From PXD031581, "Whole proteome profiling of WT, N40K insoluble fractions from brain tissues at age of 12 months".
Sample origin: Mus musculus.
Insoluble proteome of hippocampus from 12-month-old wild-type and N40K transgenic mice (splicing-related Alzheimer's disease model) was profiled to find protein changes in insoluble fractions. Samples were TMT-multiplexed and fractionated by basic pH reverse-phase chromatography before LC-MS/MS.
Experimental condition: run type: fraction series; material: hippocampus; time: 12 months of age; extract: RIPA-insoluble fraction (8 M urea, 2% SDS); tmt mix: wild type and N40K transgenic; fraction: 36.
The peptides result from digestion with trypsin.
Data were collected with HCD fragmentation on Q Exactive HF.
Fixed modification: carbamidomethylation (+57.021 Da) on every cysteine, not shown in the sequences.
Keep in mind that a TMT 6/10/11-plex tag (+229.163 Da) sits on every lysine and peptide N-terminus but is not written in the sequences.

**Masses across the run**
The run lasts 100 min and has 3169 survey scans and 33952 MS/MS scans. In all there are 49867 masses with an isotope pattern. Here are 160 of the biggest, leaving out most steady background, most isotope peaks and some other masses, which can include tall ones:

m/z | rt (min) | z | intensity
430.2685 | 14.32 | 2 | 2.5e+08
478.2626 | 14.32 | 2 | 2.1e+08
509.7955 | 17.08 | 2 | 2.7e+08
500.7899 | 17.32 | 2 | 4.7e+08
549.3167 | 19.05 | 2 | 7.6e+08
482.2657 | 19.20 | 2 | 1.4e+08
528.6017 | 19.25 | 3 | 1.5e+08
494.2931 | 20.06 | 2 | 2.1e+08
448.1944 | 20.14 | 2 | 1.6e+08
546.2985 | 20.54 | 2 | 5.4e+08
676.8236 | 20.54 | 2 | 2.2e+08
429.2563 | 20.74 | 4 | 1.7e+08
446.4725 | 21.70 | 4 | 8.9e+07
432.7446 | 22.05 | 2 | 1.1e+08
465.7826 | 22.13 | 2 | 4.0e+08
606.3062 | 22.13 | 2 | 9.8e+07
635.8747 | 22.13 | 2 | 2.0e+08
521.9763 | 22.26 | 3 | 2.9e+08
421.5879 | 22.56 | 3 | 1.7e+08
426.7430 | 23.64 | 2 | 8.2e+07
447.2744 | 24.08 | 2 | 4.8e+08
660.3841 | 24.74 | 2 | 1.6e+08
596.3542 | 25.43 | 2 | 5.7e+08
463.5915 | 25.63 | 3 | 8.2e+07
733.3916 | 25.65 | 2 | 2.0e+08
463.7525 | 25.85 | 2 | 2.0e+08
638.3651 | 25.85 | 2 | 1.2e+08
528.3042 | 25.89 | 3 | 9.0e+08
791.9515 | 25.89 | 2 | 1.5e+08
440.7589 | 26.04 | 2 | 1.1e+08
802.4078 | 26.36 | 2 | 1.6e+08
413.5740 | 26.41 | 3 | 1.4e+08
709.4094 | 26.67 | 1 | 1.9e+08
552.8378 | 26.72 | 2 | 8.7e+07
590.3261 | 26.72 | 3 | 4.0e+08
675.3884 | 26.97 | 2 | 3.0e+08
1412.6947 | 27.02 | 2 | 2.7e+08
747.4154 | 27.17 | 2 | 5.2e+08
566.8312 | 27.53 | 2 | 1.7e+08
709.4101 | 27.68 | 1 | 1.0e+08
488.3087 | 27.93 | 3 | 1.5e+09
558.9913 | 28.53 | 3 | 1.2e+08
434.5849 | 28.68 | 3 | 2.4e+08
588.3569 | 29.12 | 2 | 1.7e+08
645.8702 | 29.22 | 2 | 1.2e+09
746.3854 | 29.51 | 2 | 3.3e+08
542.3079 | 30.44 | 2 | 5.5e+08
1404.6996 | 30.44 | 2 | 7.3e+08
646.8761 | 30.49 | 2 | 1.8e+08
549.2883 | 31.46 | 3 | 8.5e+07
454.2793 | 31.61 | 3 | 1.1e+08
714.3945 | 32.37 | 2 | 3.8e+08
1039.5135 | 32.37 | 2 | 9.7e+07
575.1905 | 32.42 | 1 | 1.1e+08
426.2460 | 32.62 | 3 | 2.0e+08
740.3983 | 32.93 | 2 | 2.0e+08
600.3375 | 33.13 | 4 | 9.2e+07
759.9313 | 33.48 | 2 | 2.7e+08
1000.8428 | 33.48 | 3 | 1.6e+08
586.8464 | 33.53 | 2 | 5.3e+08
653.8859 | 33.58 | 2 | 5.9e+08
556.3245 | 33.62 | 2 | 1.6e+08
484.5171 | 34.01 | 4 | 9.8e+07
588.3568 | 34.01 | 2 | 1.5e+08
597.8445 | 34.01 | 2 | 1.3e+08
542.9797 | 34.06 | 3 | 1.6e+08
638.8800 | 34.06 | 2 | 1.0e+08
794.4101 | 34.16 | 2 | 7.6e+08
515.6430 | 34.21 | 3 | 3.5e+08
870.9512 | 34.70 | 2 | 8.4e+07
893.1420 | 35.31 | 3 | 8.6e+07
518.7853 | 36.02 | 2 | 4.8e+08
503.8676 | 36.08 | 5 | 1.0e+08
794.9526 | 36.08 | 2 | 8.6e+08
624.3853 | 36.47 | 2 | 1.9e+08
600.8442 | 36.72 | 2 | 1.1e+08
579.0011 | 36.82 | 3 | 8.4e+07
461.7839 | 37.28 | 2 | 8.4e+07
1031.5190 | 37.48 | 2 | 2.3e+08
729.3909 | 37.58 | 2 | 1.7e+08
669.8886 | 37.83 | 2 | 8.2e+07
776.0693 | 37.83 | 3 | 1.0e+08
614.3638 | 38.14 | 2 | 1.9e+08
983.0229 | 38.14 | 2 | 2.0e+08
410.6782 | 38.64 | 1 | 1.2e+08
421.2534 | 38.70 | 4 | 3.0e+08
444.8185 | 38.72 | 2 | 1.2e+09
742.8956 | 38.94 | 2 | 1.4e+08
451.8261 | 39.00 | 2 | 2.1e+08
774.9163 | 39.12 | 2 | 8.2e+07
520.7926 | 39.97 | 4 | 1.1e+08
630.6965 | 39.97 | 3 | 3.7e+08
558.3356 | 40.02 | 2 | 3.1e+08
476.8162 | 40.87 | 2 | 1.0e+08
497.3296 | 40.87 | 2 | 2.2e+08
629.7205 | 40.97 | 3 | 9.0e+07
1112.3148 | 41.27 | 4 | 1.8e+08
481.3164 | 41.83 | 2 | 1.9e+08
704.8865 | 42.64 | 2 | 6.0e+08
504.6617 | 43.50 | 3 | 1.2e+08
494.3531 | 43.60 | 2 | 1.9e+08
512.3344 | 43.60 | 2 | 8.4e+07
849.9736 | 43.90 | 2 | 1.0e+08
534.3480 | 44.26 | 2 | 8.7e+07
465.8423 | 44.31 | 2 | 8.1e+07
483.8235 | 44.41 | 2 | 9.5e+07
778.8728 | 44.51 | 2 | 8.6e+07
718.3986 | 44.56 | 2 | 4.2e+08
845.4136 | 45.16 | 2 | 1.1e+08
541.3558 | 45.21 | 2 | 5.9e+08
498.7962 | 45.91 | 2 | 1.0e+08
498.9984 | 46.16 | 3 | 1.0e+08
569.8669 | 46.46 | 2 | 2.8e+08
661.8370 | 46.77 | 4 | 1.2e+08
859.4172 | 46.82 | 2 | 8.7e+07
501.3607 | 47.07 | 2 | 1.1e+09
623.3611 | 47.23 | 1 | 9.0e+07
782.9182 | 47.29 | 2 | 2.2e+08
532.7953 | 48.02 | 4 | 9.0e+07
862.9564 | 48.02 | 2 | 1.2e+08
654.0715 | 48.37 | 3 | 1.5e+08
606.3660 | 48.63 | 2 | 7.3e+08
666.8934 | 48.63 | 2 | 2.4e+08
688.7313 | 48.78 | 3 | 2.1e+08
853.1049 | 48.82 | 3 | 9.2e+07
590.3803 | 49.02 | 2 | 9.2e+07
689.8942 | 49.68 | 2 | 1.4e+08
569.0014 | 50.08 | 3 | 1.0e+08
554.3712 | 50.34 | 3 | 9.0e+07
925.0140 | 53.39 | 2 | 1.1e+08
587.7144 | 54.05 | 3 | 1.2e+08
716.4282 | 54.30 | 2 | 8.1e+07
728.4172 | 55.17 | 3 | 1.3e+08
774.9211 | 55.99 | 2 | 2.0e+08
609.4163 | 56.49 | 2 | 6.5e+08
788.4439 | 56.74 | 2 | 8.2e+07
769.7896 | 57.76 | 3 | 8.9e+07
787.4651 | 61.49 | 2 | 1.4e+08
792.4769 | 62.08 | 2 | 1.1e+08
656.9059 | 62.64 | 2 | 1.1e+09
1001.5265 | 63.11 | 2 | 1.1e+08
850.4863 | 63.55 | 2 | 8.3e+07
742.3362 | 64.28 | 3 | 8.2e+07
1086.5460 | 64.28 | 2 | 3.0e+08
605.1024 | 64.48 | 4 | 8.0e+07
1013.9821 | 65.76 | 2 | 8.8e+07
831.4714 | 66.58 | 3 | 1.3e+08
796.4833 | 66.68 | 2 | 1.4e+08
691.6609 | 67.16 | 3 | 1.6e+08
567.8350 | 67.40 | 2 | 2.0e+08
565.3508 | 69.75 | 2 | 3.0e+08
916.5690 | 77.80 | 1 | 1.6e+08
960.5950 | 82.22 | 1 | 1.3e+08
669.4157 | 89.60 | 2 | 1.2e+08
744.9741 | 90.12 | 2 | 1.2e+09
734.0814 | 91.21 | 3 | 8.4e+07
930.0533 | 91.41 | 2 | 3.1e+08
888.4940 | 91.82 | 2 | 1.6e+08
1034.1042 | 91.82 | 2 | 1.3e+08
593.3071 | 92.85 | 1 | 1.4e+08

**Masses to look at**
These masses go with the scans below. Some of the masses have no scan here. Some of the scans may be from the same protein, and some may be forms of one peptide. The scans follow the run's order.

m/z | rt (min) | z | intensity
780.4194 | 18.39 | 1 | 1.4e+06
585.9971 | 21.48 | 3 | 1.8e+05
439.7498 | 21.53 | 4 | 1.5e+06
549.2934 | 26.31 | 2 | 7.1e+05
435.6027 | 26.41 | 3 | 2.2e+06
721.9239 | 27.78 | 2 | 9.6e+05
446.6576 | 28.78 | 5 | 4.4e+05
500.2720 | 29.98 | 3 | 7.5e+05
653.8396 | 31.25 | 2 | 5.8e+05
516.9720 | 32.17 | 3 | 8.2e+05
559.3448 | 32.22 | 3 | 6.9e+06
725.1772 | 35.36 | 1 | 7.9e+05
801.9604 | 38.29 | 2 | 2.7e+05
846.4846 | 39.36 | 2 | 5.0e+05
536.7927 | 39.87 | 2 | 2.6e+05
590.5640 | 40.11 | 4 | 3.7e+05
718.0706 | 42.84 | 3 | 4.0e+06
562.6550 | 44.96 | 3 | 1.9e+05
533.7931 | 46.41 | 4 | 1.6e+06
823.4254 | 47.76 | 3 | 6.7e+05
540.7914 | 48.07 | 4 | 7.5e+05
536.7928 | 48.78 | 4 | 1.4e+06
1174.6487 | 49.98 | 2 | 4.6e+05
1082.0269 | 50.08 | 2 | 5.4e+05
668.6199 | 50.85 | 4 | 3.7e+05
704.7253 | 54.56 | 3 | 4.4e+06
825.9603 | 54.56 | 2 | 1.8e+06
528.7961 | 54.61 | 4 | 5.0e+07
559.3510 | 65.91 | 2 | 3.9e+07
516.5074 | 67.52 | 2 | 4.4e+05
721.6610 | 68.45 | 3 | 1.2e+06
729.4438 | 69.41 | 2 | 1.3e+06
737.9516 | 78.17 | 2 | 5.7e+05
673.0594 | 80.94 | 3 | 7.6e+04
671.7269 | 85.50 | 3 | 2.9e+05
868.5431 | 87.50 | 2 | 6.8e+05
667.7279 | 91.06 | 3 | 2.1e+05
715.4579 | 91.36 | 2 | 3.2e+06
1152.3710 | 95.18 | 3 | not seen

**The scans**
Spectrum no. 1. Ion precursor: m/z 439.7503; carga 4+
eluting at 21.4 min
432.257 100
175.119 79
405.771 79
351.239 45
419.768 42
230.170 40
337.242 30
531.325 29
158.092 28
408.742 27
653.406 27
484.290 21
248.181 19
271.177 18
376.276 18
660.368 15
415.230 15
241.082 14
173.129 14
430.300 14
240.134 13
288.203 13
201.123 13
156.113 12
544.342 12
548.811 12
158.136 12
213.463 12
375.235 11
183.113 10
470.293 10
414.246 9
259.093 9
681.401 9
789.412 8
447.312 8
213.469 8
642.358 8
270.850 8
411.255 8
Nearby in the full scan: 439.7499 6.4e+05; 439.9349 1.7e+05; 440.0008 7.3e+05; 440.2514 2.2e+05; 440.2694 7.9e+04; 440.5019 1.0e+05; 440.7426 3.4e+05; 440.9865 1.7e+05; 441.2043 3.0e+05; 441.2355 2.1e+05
Best match: KNHEEEVGSLR [0.99]
Peak labels: {"y1-NH3": 158.092, "internal SL-CO": 173.129, "y1": 175.119, "internal SL-H2O": 183.113, "internal SL": 201.123, "whole tag": 230.170, "internal EE-H2O": 241.082, "internal EE": 259.093, "y2-NH3": 271.177, "y2": 288.203, "b2 2+": 351.239, "y3": 375.235, "b3-NH3 2+": 411.255, "y4-H2O": 414.246, "y4-NH3": 415.230, "b3 2+": 419.768, "y4": 432.257, "b4 2+": 484.290, "y5": 531.325, "b5 2+": 548.811, "y6-H2O": 642.358, "y6": 660.368, "y7": 789.412}

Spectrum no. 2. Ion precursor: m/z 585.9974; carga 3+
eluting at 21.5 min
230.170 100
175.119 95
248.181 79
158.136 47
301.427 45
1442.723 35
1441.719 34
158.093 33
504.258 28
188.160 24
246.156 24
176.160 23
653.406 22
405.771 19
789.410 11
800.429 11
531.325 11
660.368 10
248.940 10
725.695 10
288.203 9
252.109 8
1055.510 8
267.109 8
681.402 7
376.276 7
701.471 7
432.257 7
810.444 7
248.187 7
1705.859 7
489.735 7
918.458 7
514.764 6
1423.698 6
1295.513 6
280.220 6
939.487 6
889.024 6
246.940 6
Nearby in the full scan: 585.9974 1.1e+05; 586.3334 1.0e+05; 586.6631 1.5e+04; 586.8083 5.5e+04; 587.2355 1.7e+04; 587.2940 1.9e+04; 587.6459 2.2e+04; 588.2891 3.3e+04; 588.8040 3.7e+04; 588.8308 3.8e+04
The same neutral mass as scan 1, in a different charge state and at about the same time. Shared peaks include that scan's y1, y2, y4, y5, y6 and y7.
Best match: KNHEEEVGSLR [0.99]
Peak labels: {"y1-NH3": 158.093, "y1": 175.119, "whole tag": 230.170, "y2": 288.203, "y4": 432.257, "y5": 531.325, "y6": 660.368, "b2": 701.471, "y7": 789.410, "y8": 918.458, "y9": 1055.510}

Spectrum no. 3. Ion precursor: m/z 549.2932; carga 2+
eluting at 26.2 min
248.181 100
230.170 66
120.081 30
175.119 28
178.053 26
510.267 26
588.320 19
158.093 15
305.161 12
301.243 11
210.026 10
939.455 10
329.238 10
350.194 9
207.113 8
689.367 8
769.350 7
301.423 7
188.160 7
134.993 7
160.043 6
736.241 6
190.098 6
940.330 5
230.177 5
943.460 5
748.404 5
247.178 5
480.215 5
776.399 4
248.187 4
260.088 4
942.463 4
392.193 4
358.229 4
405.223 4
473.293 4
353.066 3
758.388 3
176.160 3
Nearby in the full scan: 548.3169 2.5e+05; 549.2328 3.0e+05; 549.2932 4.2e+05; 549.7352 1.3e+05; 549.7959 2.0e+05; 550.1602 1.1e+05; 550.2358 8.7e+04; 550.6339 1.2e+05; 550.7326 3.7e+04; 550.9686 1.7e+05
Best match: VSGDTSFR [0.99]
Peak labels: {"imm. F": 120.081, "y1-NH3": 158.093, "y1": 175.119, "whole tag": 230.170, "internal SGD": 260.088, "a1": 301.243, "y2-NH3": 305.161, "b1": 329.238, "y3-NH3": 392.193, "b3": 473.293, "y4": 510.267, "b4": 588.320, "b5": 689.367, "a6": 748.404, "b6-H2O": 758.388, "y7": 769.350, "b6": 776.399}

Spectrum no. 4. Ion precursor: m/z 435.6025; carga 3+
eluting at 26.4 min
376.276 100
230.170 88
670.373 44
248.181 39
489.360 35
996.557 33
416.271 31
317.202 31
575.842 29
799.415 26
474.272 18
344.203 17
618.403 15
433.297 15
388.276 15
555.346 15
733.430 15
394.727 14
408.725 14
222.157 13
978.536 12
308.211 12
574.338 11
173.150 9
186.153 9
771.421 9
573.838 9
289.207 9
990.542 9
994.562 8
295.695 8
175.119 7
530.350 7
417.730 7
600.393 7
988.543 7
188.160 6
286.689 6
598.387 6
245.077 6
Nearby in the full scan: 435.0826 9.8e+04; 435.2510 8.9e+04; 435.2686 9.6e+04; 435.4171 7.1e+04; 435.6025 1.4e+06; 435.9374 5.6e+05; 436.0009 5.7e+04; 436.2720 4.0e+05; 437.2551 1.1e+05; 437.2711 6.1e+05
Best match: SVRDEIK [0.99]
Peak labels: {"whole tag": 230.170, "internal DE": 245.077, "b3 2+": 286.689, "a1": 289.207, "b1": 317.202, "b4 2+": 344.203, "y1": 376.276, "a2": 388.276, "b5 2+": 408.725, "b2": 416.271, "y2": 489.360, "b3-NH3": 555.346, "y3-H2O": 600.393, "y3": 618.403, "b4-NH3": 670.373, "y4": 733.430, "b5-NH3": 799.415}

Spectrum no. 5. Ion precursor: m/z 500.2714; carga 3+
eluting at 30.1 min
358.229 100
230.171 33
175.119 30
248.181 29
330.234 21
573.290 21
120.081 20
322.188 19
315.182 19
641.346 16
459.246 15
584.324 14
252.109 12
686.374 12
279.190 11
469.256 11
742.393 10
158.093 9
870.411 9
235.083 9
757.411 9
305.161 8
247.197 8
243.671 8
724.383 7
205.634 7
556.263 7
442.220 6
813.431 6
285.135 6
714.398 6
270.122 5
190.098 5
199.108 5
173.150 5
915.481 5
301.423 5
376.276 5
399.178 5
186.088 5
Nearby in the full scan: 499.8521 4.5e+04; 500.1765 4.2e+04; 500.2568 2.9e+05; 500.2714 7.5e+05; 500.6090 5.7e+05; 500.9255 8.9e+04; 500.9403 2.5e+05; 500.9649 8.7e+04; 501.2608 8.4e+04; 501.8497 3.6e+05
Best match: QPEGTALNHFR [0.99]
Peak labels: {"imm. F": 120.081, "y1-NH3": 158.093, "y1": 175.119, "whole tag": 230.171, "internal NH": 252.109, "internal HF": 285.135, "y2-NH3": 305.161, "y2": 322.188, "a1": 330.234, "b1": 358.229, "internal NHF": 399.178, "y3-NH3": 442.220, "y3": 459.246, "y4-NH3": 556.263, "y4": 573.290, "b3": 584.324, "b4": 641.346, "y5": 686.374, "a5": 714.398, "b5-H2O": 724.383, "b5": 742.393, "y6": 757.411, "b6": 813.431, "y8": 915.481}

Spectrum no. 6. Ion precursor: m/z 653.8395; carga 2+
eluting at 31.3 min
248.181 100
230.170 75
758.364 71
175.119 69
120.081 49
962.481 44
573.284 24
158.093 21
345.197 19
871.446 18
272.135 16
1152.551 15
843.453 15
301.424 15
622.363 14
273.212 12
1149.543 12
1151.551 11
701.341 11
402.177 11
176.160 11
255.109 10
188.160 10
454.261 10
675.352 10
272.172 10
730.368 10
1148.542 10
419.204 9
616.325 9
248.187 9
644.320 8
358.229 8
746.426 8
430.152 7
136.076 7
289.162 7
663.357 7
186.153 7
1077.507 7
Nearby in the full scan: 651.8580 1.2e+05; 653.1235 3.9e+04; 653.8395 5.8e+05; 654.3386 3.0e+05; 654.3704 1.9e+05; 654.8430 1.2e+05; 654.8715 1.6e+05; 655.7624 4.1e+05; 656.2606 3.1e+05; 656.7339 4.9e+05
Best match: DGGNAGGIFNR [0.99]
Peak labels: {"imm. F": 120.081, "y1-NH3": 158.093, "y1": 175.119, "whole tag": 230.170, "y2-NH3": 272.135, "y2": 289.162, "b1": 345.197, "y3-NH3": 419.204, "b4": 573.284, "a5": 616.325, "b5": 644.320, "y6": 663.357, "b6": 701.341, "a7": 730.368, "b7": 758.364, "a8": 843.453, "b8": 871.446, "y10": 962.481}

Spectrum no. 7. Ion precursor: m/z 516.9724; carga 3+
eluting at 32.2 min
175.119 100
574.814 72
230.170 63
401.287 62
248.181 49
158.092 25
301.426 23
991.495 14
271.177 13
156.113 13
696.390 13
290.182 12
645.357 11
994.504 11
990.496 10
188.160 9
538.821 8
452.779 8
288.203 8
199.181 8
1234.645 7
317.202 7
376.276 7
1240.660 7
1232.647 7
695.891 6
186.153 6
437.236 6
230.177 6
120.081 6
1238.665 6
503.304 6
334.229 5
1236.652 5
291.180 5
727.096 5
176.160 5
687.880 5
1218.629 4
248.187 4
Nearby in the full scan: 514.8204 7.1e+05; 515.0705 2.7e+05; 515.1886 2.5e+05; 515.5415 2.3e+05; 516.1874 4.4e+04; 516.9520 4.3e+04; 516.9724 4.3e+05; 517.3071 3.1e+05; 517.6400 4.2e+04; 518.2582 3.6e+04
Best match: SKTEEDILR [0.99]
Peak labels: {"y1-NH3": 158.092, "y1": 175.119, "whole tag": 230.170, "y2-NH3": 271.177, "y2": 288.203, "b1": 317.202, "y3": 401.287, "b4 2+": 452.779, "b6 2+": 574.814, "y5": 645.357}

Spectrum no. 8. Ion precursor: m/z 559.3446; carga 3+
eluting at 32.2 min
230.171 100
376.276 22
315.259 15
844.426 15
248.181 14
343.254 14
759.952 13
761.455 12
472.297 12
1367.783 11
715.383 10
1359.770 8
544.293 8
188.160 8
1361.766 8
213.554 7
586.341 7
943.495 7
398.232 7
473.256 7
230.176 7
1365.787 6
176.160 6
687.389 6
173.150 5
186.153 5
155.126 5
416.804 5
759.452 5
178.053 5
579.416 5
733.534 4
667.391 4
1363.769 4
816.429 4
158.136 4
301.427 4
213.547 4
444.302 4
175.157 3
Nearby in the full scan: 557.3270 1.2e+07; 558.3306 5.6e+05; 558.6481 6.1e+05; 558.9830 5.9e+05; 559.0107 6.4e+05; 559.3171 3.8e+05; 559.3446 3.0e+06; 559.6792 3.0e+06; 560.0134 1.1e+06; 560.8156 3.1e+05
Best match: IENEEVKK [0.99]
Peak labels: {"whole tag": 230.171, "a1": 315.259, "b1": 343.254, "y1": 376.276, "y3 2+": 416.804, "a2": 444.302, "b2": 472.297, "b3": 586.341, "y7 2+": 667.391, "a4": 687.389, "b4": 715.383, "y2": 733.534, "a5": 816.429, "b5": 844.426, "b6": 943.495}

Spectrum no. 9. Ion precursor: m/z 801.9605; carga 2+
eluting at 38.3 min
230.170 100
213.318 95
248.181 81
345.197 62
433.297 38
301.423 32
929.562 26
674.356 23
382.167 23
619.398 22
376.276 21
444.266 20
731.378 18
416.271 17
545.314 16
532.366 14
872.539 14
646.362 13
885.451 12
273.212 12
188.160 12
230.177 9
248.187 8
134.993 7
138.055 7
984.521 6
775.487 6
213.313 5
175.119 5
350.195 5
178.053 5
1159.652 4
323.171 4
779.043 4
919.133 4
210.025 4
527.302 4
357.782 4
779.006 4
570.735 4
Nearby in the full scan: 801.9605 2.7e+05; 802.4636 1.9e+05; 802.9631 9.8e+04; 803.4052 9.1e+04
Best match: DVTEGPGVSVGK [0.99]
Peak labels: {"whole tag": 230.170, "b1": 345.197, "y1": 376.276, "a2": 416.271, "y2": 433.297, "b2": 444.266, "b3-H2O": 527.302, "y3": 532.366, "b3": 545.314, "y4": 619.398, "a4": 646.362, "b4": 674.356, "b5": 731.378, "y6": 775.487, "y7": 872.539, "b7": 885.451, "y8": 929.562, "b8": 984.521, "y10": 1159.652}

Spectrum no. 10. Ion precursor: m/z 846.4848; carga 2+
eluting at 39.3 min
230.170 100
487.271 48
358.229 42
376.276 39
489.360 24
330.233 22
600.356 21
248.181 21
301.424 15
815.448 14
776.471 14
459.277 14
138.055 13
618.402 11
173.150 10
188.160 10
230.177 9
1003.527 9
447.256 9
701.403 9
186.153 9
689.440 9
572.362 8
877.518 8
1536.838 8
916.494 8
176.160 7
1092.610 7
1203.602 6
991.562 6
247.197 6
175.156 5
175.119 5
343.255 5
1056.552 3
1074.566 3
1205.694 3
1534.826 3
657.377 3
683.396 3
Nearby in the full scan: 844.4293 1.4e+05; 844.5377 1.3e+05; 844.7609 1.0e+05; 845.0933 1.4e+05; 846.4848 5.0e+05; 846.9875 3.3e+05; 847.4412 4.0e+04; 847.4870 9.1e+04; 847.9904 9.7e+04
Best match: QELTNTSAELK [0.99]
Peak labels: {"whole tag": 230.170, "a1": 330.233, "b1": 358.229, "y1": 376.276, "a2": 459.277, "b2": 487.271, "y2": 489.360, "a3": 572.362, "b3": 600.356, "y3": 618.402, "b4-H2O": 683.396, "y4": 689.440, "b4": 701.403, "y5": 776.471, "b5": 815.448, "y6": 877.518, "b6": 916.494, "y7": 991.562, "b7": 1003.527, "b8-H2O": 1056.552, "b8": 1074.566, "y8": 1092.610, "b9": 1203.602, "y9": 1205.694}

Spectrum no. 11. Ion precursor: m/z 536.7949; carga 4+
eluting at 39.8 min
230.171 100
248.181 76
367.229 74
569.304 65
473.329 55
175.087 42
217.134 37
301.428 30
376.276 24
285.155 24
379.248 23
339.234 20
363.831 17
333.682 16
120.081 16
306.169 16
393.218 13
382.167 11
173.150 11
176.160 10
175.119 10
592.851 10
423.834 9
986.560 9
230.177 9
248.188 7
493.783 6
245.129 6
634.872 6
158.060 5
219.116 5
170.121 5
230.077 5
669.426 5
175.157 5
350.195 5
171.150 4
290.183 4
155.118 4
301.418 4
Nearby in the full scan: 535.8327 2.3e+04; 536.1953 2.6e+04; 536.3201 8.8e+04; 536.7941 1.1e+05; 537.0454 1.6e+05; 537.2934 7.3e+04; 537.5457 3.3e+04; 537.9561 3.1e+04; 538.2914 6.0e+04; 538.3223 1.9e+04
Best match: HW[+15.9949]PFM[+15.9949]VVNDAGRPK [0.75]
Peak labels: {"imm. F": 120.081, "internal PF-CO": 217.134, "internal ND": 230.077, "whole tag": 230.171, "internal PF": 245.129, "b2 2+": 285.155, "b3 2+": 333.682, "a1": 339.234, "b1": 367.229, "y1": 376.276, "y5 2+": 379.248, "y2": 473.329, "y7 2+": 493.783, "b2": 569.304, "y9 2+": 592.851, "y4-NH3": 669.426, "y7": 986.560}

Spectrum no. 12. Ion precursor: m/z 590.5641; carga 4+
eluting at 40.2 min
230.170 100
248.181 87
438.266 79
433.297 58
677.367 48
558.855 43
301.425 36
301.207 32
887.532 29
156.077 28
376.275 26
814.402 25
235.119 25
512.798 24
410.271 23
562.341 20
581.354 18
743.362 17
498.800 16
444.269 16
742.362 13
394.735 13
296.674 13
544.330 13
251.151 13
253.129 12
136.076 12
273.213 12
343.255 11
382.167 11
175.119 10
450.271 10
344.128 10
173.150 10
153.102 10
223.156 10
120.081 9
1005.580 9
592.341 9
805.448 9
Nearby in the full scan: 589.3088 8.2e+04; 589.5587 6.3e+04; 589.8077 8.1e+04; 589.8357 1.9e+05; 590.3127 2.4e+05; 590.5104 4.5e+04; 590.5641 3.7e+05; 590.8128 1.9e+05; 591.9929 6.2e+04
Best match: AHPGPVVHISDNPMDEGK selected as M+1 [0.98]
Peak labels: {"internal HI-CO": 223.156, "whole tag": 230.170, "internal HP": 235.119, "internal HI": 251.151, "a1": 273.213, "b4 2+": 296.674, "b1": 301.207, "internal PMD": 344.128, "y1": 376.275, "b6 2+": 394.735, "a2": 410.271, "y2": 433.297, "b2": 438.266, "b7 2+": 444.269, "internal PGPVV": 450.271, "b8 2+": 512.798, "y3-H2O": 544.330, "y3": 562.341, "b4": 592.341, "y4": 677.367, "b7": 887.532}

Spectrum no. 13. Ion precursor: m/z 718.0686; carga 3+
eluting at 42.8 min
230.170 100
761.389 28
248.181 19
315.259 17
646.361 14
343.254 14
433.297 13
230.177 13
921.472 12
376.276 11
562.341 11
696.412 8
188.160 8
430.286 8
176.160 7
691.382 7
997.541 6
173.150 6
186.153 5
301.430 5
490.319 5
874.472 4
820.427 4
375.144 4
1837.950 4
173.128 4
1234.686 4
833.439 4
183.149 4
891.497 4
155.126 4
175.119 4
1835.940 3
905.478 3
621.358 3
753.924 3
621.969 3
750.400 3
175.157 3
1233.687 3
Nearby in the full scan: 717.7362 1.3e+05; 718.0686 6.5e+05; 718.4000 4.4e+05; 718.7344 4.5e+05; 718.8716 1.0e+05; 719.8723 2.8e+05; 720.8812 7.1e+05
Best match: LSTDDLKTEEEGK [0.99]
Peak labels: {"whole tag": 230.170, "a1": 315.259, "b1": 343.254, "y1": 376.276, "b2": 430.286, "y2": 433.297, "y3": 562.341, "b4": 646.361, "y4": 691.382, "y8 2+": 696.412, "y9 2+": 753.924, "b5": 761.389, "y5": 820.427, "b6": 874.472, "y12 2+": 905.478, "y6": 921.472}

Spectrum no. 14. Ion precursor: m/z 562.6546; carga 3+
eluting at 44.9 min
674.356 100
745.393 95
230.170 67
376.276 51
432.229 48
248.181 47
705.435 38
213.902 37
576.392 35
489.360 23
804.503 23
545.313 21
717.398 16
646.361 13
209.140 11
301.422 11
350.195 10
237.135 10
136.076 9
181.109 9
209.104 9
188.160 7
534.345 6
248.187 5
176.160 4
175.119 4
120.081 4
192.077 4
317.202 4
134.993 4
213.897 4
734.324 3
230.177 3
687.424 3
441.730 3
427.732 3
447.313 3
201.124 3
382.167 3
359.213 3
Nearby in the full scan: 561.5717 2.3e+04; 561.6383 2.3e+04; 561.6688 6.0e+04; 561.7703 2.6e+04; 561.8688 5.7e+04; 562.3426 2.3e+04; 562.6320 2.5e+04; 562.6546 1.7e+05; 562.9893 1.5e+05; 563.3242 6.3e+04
Best match: SDLEAHVESLK [0.99]
Peak labels: {"internal AH-CO": 181.109, "internal SL": 201.124, "internal AH": 209.104, "internal HV-CO": 209.140, "whole tag": 230.170, "internal HV": 237.135, "b1": 317.202, "y1": 376.276, "b2": 432.229, "b6 2+": 441.730, "y2": 489.360, "b3": 545.313, "y3": 576.392, "a4": 646.361, "b4": 674.356, "y4-H2O": 687.424, "y4": 705.435, "a5": 717.398, "b5": 745.393, "y5": 804.503}

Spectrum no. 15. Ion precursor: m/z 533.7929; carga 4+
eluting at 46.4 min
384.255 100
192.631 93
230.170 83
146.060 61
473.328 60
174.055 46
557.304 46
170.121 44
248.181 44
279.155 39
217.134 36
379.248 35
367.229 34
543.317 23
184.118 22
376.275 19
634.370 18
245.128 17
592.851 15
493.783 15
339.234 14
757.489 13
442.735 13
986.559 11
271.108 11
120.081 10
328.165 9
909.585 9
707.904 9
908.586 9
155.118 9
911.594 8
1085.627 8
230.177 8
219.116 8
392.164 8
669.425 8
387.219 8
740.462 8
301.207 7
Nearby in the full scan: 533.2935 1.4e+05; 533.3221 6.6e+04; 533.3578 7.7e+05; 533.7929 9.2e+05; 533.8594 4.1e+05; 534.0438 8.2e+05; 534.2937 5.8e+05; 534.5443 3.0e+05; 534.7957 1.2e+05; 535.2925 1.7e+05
Best match: HW[+3.9949]PFM[+15.9949]VVNDAGRPK [0.75]; else HW[+3.9949]P[+15.9949]FMVVNDAGRPK [0.10]
Positional isomers that this scan does not fully resolve.
Peak labels, assuming the first: {"imm. F": 120.081, "b1 2+": 184.118, "whole tag": 230.170, "b2 2+": 279.155, "a1": 339.234, "b1": 367.229, "y1": 376.275, "y5 2+": 379.248, "internal PFM[+15.9949]": 392.164, "y2": 473.328, "y7 2+": 493.783, "y8 2+": 543.317, "b2": 557.304, "y9 2+": 592.851, "y4-NH3": 669.425, "y5-NH3": 740.462, "y5": 757.489, "y7": 986.559, "y8": 1085.627}

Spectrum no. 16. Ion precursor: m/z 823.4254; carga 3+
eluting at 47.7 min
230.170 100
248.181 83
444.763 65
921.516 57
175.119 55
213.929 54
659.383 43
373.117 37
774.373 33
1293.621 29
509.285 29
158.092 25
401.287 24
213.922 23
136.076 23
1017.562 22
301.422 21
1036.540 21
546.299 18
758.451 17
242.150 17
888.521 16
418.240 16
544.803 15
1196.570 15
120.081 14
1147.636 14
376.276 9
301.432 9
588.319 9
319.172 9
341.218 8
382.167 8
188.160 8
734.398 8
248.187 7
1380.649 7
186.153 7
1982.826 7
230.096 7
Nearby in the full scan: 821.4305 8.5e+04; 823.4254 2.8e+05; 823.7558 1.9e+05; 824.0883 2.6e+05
Best match: GKEDEASPCDYVLQVSGR [0.99]
Peak labels: {"imm. Y": 136.076, "y1-NH3": 158.092, "y1": 175.119, "whole tag": 230.170, "internal LQ": 242.150, "y3": 319.172, "internal VLQ": 341.218, "internal PCD": 373.117, "y4": 418.240, "b4 2+": 444.763, "b5 2+": 509.285, "b6 2+": 544.803, "y5": 546.299, "b7 2+": 588.319, "y6": 659.383, "y7": 758.451, "b10 2+": 774.373, "b4": 888.521, "y8": 921.516, "b5": 1017.562, "y9": 1036.540, "y10": 1196.570, "y11": 1293.621, "y12": 1380.649}

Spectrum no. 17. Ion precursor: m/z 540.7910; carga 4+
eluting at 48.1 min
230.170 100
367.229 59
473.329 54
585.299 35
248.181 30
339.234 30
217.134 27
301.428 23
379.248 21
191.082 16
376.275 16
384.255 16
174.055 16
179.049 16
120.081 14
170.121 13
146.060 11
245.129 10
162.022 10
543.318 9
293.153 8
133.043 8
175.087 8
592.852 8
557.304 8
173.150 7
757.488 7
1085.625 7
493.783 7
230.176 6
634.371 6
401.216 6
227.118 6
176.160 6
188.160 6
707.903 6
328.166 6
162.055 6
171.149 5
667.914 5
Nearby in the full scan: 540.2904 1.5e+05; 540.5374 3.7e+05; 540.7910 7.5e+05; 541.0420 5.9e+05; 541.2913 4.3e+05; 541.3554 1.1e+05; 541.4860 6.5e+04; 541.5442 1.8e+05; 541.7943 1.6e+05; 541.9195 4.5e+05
Best match: HW[+31.9898]PFM[+15.9949]VVNDAGRPK [0.70]; else HW[+31.9898]P[+15.9949]FMVVNDAGRPK [0.15]
Positional isomers that this scan does not fully resolve.
Peak labels, assuming the first: {"imm. F": 120.081, "internal PF-CO": 217.134, "whole tag": 230.170, "internal PF": 245.129, "b2 2+": 293.153, "a1": 339.234, "b1": 367.229, "y1": 376.275, "y5 2+": 379.248, "y2": 473.329, "y7 2+": 493.783, "y8 2+": 543.318, "a2": 557.304, "b2": 585.299, "y9 2+": 592.852, "y5": 757.488, "y8": 1085.625}

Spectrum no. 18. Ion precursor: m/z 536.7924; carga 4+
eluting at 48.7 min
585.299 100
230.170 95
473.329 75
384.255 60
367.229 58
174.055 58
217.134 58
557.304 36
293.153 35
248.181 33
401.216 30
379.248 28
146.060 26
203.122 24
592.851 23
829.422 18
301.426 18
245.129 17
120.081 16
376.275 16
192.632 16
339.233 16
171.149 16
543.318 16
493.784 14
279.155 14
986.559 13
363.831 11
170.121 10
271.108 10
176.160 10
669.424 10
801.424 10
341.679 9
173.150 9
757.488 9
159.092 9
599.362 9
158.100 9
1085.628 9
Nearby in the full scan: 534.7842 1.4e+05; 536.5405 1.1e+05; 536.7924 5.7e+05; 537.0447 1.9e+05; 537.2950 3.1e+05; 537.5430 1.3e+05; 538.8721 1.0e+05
Best match: HW[+31.9898]PFMVVNDAGRPK [0.90]
Peak labels: {"imm. F": 120.081, "imm. W": 159.092, "internal PF-CO": 217.134, "whole tag": 230.170, "internal PF": 245.129, "b2 2+": 293.153, "a1": 339.233, "b3 2+": 341.679, "b1": 367.229, "y1": 376.275, "y5 2+": 379.248, "y2": 473.329, "y7 2+": 493.784, "y8 2+": 543.318, "a2": 557.304, "b2": 585.299, "y9 2+": 592.851, "y4-NH3": 669.424, "y5": 757.488, "a4": 801.424, "b4": 829.422, "y7": 986.559, "y8": 1085.628}

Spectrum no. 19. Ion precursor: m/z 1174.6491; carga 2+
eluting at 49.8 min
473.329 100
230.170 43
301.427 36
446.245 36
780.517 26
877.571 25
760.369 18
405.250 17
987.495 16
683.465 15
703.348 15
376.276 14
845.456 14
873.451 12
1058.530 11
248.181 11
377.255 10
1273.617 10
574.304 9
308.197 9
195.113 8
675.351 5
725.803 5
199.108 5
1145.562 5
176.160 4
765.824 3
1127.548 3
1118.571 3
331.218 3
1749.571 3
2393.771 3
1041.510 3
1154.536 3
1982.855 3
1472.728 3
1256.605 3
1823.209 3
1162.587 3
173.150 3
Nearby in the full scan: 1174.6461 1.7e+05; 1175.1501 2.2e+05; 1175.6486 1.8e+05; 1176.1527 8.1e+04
Best match: TDQEGLNASQPTPPPLPK [0.99]
Peak labels: {"internal PP": 195.113, "internal PT": 199.108, "whole tag": 230.170, "internal PPL": 308.197, "b1": 331.218, "y1": 376.276, "internal PPPL": 405.250, "b2": 446.245, "y2": 473.329, "b3": 574.304, "a4": 675.351, "y4": 683.465, "b4": 703.348, "b5": 760.369, "y5": 780.517, "a6": 845.456, "b6": 873.451, "y6": 877.571, "b7": 987.495, "b8-NH3": 1041.510, "b8": 1058.530, "b9-H2O": 1127.548, "b9": 1145.562, "b10-NH3": 1256.605, "b10": 1273.617}

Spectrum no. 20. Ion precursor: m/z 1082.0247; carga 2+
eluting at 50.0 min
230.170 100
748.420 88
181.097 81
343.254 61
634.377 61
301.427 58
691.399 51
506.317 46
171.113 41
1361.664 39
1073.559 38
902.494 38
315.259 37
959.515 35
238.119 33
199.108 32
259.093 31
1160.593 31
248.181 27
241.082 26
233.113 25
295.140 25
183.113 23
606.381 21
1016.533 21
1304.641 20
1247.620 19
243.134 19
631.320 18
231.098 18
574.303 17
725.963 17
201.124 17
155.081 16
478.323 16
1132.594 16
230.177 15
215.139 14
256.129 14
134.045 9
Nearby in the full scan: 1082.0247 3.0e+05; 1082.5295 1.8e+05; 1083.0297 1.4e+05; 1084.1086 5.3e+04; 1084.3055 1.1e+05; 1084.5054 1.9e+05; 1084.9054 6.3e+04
Best match: LYQGGPGGGGSSGGPTIEEVD [0.99]
Peak labels: {"y1": 134.045, "internal GP": 155.081, "internal PT-CO": 171.113, "internal PT-H2O": 181.097, "internal PT": 199.108, "internal TI": 215.139, "whole tag": 230.170, "internal EE-CO": 231.098, "y2": 233.113, "internal GPT-H2O": 238.119, "internal EE-H2O": 241.082, "internal IE": 243.134, "internal GPT": 256.129, "internal EE": 259.093, "a1": 315.259, "b1": 343.254, "a2": 478.323, "b2": 506.317, "a3": 606.381, "b3": 634.377, "b4": 691.399, "b5": 748.420, "b7": 902.494, "b8": 959.515, "b9": 1016.533, "b10": 1073.559, "a11": 1132.594, "b11": 1160.593, "b12": 1247.620, "b13": 1304.641, "b14": 1361.664}

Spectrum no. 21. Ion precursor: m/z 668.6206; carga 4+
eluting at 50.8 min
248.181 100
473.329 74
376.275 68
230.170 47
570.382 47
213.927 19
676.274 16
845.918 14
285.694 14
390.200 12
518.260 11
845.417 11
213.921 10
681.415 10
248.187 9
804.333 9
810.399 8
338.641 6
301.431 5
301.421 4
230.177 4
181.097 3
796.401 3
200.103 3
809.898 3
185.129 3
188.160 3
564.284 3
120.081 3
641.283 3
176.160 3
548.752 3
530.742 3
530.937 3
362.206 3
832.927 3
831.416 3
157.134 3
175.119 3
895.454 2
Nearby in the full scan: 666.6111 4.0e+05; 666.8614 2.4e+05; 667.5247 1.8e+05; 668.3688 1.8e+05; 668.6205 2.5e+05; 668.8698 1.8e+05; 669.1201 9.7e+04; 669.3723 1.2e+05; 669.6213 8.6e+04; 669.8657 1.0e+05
Best match: unknown

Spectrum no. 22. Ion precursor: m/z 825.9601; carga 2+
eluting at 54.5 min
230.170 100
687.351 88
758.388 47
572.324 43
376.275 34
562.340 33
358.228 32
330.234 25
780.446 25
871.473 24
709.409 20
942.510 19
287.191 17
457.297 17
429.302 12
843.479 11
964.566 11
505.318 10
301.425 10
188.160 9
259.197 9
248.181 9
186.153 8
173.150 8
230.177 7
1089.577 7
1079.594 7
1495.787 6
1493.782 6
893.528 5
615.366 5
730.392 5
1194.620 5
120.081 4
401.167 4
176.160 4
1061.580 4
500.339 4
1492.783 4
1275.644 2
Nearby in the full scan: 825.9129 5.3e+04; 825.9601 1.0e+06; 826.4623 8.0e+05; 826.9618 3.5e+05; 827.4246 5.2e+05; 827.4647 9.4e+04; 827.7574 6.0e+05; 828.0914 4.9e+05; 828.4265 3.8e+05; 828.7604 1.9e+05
Best match: GAVDDAIAFGEK [0.99]
Peak labels: {"imm. F": 120.081, "whole tag": 230.170, "a1": 259.197, "b1": 287.191, "a2": 330.234, "b2": 358.228, "y1": 376.275, "internal AVDD": 401.167, "a3": 429.302, "b3": 457.297, "y2": 505.318, "y3": 562.340, "b4": 572.324, "b5": 687.351, "y4": 709.409, "a6": 730.392, "b6": 758.388, "y5": 780.446, "a7": 843.479, "b7": 871.473, "y6": 893.528, "b8": 942.510, "y7": 964.566, "y8-H2O": 1061.580, "y8": 1079.594, "b9": 1089.577, "y9": 1194.620, "b11": 1275.644}

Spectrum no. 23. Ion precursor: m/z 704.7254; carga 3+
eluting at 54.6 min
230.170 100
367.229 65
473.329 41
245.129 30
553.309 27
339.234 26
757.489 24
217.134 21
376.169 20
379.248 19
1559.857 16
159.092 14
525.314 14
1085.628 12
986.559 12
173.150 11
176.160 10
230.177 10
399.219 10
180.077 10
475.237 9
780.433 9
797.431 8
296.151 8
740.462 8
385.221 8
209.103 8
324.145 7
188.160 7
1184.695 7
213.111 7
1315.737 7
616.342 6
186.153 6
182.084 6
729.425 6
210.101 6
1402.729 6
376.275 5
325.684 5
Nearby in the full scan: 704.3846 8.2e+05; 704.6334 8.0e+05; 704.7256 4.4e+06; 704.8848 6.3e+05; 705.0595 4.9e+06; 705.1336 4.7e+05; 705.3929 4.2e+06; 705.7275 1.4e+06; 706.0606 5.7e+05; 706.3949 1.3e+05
Against scan 18, the neutral mass is about 31.99 Da lighter. Shared peaks include scan 18's b1, y1, y2, y5, y5 2+, y7 and y8. Moved by the same mass, divided by the ion's charge: that scan's b2 to 553.309, b3 2+ to 325.684, b4 to 797.431.
Best match: HWPFMVVNDAGRPK [0.99]
Peak labels: {"imm. W": 159.092, "internal PF-CO": 217.134, "whole tag": 230.170, "internal PF": 245.129, "b3 2+": 325.684, "a1": 339.234, "b1": 367.229, "internal PFM": 376.169, "y1": 376.275, "y5 2+": 379.248, "b4 2+": 399.219, "y2": 473.329, "internal PFMV": 475.237, "a2": 525.314, "b2": 553.309, "y5-NH3": 740.462, "y5": 757.489, "y12 2+": 780.433, "b4": 797.431, "y7": 986.559, "y8": 1085.628, "y9": 1184.695, "y10": 1315.737, "y12": 1559.857}

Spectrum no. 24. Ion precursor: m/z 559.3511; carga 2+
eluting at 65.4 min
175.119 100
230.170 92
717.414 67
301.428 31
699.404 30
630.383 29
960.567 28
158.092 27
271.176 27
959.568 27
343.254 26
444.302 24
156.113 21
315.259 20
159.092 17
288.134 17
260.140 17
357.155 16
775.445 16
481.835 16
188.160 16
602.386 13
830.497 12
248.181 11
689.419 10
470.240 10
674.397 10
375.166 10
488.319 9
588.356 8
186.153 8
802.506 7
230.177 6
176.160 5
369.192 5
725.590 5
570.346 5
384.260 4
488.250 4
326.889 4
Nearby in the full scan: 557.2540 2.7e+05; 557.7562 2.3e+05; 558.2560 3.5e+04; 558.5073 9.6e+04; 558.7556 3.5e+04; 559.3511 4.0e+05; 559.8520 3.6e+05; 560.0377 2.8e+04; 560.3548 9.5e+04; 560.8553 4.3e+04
Best match: ITWSIIR [0.98]
Peak labels: {"y1-NH3": 158.092, "imm. W": 159.092, "y1": 175.119, "whole tag": 230.170, "internal TW-CO": 260.140, "y2-NH3": 271.176, "internal TW": 288.134, "a1": 315.259, "b1": 343.254, "internal TWS-H2O": 357.155, "internal TWS": 375.166, "y3-NH3": 384.260, "b2": 444.302, "internal TWSI": 488.250, "y4": 488.319, "a3": 602.386, "b3": 630.383, "y5": 674.397, "a4": 689.419, "b4-H2O": 699.404, "b4": 717.414, "y6": 775.445, "a5": 802.506, "b5": 830.497}

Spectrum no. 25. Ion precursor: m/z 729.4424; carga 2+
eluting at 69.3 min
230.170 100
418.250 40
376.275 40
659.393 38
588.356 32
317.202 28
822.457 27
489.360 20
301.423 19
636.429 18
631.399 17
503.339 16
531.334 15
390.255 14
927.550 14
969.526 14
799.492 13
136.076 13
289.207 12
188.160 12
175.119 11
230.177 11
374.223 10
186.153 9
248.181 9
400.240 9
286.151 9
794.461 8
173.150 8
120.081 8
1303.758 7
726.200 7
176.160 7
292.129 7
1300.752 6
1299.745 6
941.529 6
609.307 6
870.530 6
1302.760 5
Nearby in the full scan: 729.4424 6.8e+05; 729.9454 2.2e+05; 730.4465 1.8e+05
Best match: STIGAYFLK [0.90]
Peak labels: {"imm. F": 120.081, "imm. Y": 136.076, "whole tag": 230.170, "a1": 289.207, "internal GAY": 292.129, "b1": 317.202, "y1": 376.275, "a2": 390.255, "b2-H2O": 400.240, "b2": 418.250, "y2": 489.360, "a3": 503.339, "b3": 531.334, "b4": 588.356, "a5": 631.399, "y3": 636.429, "b5": 659.393, "a6": 794.461, "y4": 799.492, "b6": 822.457, "y5": 870.530, "y6": 927.550, "a7": 941.529, "b7": 969.526}

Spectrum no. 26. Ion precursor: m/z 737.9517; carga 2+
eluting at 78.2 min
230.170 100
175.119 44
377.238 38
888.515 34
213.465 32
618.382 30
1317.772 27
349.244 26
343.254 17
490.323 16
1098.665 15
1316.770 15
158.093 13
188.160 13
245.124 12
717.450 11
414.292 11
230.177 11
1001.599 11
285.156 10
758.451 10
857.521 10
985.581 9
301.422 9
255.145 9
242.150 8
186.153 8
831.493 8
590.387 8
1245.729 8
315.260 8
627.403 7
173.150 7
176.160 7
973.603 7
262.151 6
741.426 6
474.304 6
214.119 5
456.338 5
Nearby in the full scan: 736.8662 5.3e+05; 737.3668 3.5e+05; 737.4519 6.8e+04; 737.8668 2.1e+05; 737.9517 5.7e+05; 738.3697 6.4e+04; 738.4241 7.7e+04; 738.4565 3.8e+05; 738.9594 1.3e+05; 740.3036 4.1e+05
Best match: FLQVNGILVSR [0.99]
Peak labels: {"y1-NH3": 158.093, "y1": 175.119, "internal VN": 214.119, "whole tag": 230.170, "internal LQ": 242.150, "y2-NH3": 245.124, "y2": 262.151, "internal NGI": 285.156, "a1": 349.244, "b1": 377.238, "y4": 474.304, "b2": 490.323, "a3": 590.387, "b3": 618.382, "b4": 717.450, "y7-NH3": 741.426, "y7": 758.451, "b5": 831.493, "y8": 857.521, "b6": 888.515, "a7": 973.603, "y9": 985.581, "b7": 1001.599, "y10": 1098.665}

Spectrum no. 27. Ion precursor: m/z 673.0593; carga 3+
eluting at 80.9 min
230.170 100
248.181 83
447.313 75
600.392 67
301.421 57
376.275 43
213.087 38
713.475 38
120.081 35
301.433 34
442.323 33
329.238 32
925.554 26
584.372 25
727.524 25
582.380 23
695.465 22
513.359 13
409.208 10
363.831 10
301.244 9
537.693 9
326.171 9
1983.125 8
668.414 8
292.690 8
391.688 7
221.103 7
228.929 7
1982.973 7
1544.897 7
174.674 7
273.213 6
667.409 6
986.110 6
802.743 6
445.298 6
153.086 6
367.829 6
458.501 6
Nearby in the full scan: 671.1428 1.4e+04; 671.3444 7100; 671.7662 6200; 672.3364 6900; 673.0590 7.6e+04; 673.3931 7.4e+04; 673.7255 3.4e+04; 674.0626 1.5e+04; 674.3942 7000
Best match: VIASLPDLTFM[+15.9949]HAK [0.99]
Peak labels: {"imm. F": 120.081, "internal PD": 213.087, "whole tag": 230.170, "y3 2+": 292.690, "a1": 301.244, "internal LPD": 326.171, "b1": 329.238, "y1": 376.275, "b2": 442.323, "y2": 447.313, "b3": 513.359, "b4-H2O": 582.380, "y3": 584.372, "b4": 600.392, "y4-CH4SO": 667.409, "b5-H2O": 695.465, "b5": 713.475, "b7": 925.554}

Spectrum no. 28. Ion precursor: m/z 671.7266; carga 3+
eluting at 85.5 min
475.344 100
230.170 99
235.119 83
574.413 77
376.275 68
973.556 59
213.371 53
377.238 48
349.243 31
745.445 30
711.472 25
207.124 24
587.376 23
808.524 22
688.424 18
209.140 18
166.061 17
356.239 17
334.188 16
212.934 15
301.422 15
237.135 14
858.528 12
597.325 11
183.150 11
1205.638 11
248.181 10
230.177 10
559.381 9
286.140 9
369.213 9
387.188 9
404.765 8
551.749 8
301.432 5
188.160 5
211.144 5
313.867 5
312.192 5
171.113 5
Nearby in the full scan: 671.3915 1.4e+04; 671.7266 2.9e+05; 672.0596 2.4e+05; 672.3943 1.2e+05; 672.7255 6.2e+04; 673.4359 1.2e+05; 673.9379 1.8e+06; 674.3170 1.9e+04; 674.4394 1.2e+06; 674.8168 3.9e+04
Best match: FPLTGLDMTPHVVK [0.99]
Peak labels: {"internal GL": 171.113, "internal PL-CO": 183.150, "internal PH-CO": 207.124, "internal HV-CO": 209.140, "internal PL": 211.144, "whole tag": 230.170, "internal PH": 235.119, "internal HV": 237.135, "internal GLD": 286.140, "internal PLT": 312.192, "internal PHV": 334.188, "a1": 349.243, "y4 2+": 356.239, "internal PLTG": 369.213, "y1": 376.275, "b1": 377.238, "internal TGLD": 387.188, "y5 2+": 404.765, "y2": 475.344, "a3": 559.381, "y3": 574.413, "b3": 587.376, "internal PLTGLD": 597.325, "b4": 688.424, "y4": 711.472, "b5": 745.445, "y5": 808.524, "b6": 858.528, "b7": 973.556, "b9": 1205.638}

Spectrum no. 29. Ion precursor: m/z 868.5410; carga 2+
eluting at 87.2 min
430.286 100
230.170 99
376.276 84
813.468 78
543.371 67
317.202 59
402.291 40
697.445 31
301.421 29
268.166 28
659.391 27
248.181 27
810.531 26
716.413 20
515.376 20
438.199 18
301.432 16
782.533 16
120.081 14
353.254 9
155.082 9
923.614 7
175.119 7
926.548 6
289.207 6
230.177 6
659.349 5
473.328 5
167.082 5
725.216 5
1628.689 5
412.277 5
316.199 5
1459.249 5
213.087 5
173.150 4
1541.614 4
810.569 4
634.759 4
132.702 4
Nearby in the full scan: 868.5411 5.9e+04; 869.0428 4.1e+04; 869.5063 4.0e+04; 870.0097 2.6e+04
Best match: SLLPGLLPGPADK [0.99]
Peak labels: {"internal PG": 155.082, "whole tag": 230.170, "internal LPG": 268.166, "a1": 289.207, "b1": 317.202, "y1": 376.276, "a2": 402.291, "b2-H2O": 412.277, "b2": 430.286, "internal PGPAD": 438.199, "a3": 515.376, "b3": 543.371, "y4": 659.391, "b5": 697.445, "y5": 716.413, "a6": 782.533, "b6": 810.531, "y6": 813.468, "b7": 923.614, "y7": 926.548}

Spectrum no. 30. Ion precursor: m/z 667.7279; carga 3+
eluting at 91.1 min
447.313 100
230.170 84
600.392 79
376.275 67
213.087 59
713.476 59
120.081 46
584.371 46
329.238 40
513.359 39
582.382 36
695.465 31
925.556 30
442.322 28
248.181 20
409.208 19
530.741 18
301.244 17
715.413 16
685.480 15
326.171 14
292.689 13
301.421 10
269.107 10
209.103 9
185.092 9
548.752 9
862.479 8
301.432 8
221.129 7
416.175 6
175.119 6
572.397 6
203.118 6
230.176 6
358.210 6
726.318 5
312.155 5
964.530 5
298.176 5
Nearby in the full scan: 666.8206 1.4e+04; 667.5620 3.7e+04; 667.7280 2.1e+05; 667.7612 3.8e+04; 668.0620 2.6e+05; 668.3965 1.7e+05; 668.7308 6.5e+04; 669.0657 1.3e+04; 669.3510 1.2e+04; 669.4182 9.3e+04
Compared with scan 27, this peptide measures about 15.99 Da lighter. The peaks in common include scan 27's b3, b4, b5, b7, y1, y2, y3 and y3 2+.
Best match: VIASLPDLTFMHAK [0.99]
Peak labels: {"imm. F": 120.081, "internal PD-CO": 185.092, "internal HA": 209.103, "internal PD": 213.087, "whole tag": 230.170, "internal MH": 269.107, "y3 2+": 292.689, "internal SLP": 298.176, "a1": 301.244, "internal LPD": 326.171, "b1": 329.238, "y4 2+": 358.210, "y1": 376.275, "internal FMH": 416.175, "b2": 442.322, "y2": 447.313, "b3": 513.359, "a4": 572.397, "b4-H2O": 582.382, "y3": 584.371, "b4": 600.392, "a5": 685.480, "b5-H2O": 695.465, "b5": 713.476, "y4": 715.413, "y5": 862.479, "b7": 925.556}

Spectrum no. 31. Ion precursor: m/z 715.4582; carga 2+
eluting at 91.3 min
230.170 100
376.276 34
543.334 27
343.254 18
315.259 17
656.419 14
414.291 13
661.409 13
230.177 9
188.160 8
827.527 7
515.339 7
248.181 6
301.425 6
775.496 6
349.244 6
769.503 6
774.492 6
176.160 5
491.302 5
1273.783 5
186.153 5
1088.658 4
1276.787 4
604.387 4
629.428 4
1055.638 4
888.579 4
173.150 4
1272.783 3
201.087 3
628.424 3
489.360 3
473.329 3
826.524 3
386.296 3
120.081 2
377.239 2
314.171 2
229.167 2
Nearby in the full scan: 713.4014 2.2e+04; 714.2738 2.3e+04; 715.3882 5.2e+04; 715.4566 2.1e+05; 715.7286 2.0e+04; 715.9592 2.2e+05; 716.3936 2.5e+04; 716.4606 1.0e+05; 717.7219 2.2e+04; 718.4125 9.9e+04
Best match: IAELLGLDK [0.99]
Peak labels: {"internal AE": 201.087, "whole tag": 230.170, "internal AEL": 314.171, "a1": 315.259, "b1": 343.254, "y1": 376.276, "a2": 386.296, "b2": 414.291, "y2": 491.302, "a3": 515.339, "b3": 543.334, "y3": 604.387, "a4": 628.424, "b4": 656.419, "y4": 661.409, "b5": 769.503, "y5": 774.492, "b6": 826.524}

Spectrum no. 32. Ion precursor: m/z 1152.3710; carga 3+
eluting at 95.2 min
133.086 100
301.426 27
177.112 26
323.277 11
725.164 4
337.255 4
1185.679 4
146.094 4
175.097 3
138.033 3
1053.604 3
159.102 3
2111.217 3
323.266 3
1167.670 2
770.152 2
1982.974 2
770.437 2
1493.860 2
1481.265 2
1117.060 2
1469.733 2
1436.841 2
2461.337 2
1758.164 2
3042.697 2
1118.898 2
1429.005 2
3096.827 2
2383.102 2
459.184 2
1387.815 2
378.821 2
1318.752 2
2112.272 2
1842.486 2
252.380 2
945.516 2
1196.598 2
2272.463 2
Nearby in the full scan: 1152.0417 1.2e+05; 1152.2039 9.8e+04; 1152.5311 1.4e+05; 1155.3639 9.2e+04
Best match: none found

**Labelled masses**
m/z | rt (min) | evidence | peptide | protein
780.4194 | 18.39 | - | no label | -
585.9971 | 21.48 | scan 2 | KNHEEEVGSLR | -
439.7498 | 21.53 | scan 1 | KNHEEEVGSLR | -
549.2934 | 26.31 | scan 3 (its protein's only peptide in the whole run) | VSGDTSFR | Pcdh8 (rests on one peptide)
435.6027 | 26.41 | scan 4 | SVRDEIK | Edc4
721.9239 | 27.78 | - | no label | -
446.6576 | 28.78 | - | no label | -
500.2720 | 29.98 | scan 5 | QPEGTALNHFR | Edc4
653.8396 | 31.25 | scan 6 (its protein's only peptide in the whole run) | DGGNAGGIFNR | Tnks (rests on one peptide)
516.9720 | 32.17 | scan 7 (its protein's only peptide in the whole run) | SKTEEDILR | Ap1ar (rests on one peptide)
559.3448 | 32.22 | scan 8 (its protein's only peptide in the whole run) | IENEEVKK | Srgap2 (rests on one peptide)
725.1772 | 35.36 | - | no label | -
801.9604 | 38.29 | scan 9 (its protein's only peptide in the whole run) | DVTEGPGVSVGK | Zfp444 (rests on one peptide)
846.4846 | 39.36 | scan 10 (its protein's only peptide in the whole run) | QELTNTSAELK | Lrrc45 (rests on one peptide)
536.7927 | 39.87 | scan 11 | HW[+15.9949]PFM[+15.9949]VVNDAGRPK (uncertain) | Hspa8, if the peptide is right
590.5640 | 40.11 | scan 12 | AHPGPVVHISDNPMDEGK selected as M+1 | Stxbp5
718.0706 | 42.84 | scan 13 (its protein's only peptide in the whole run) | LSTDDLKTEEEGK | Scn2b (rests on one peptide)
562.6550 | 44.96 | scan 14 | SDLEAHVESLK | -
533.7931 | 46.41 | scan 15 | HW[+3.9949]PFM[+15.9949]VVNDAGRPK (site uncertain) | Hspa8
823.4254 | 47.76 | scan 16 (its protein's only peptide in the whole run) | GKEDEASPCDYVLQVSGR | Pik3cb (rests on one peptide)
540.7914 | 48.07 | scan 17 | HW[+31.9898]PFM[+15.9949]VVNDAGRPK (site uncertain) | Hspa8
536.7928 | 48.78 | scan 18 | HW[+31.9898]PFMVVNDAGRPK | Hspa8
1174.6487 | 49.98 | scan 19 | TDQEGLNASQPTPPPLPK | Peak1
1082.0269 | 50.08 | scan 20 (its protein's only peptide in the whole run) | LYQGGPGGGGSSGGPTIEEVD | Hspa2 (rests on one peptide)
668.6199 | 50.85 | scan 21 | no label | -
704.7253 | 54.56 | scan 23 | HWPFMVVNDAGRPK | Hspa8
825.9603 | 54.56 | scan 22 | GAVDDAIAFGEK | Peak1
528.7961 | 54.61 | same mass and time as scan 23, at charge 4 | HWPFMVVNDAGRPK | Hspa8
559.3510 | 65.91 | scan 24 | ITWSIIR | Atp6v1a
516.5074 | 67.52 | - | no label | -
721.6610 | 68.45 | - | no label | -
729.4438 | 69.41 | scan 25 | STIGAYFLK | -
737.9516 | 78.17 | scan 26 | FLQVNGILVSR | Ryr3
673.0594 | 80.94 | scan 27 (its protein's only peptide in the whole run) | VIASLPDLTFM[+15.9949]HAK | Aftph (rests on one peptide)
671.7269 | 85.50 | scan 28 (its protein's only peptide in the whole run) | FPLTGLDMTPHVVK | Usp31 (rests on one peptide)
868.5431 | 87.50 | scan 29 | SLLPGLLPGPADK | Edc4
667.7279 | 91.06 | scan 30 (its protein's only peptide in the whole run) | VIASLPDLTFMHAK | Aftph (rests on one peptide)
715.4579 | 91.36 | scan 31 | IAELLGLDK | Ryr3
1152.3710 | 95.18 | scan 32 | no label | -

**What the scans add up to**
- Scans 4, 5 and 29: 3 peptides of Enhancer of mRNA-decapping protein 4 (Edc4, Q3UJB9). These scans cover residues 223-233, 683-695 and 1047-1053 of its 1406 residues.
- Scans 19 and 22: 2 peptides of Inactive tyrosine-protein kinase PEAK1 (Peak1, Q69Z38). These scans cover residues 1118-1147 of its 1735 residues.
- Scans 26 and 31: 2 peptides of Ryanodine receptor 3 (Ryr3, A2AGL3). These scans cover residues 2788-2798 and 4564-4572 of its 4863 residues.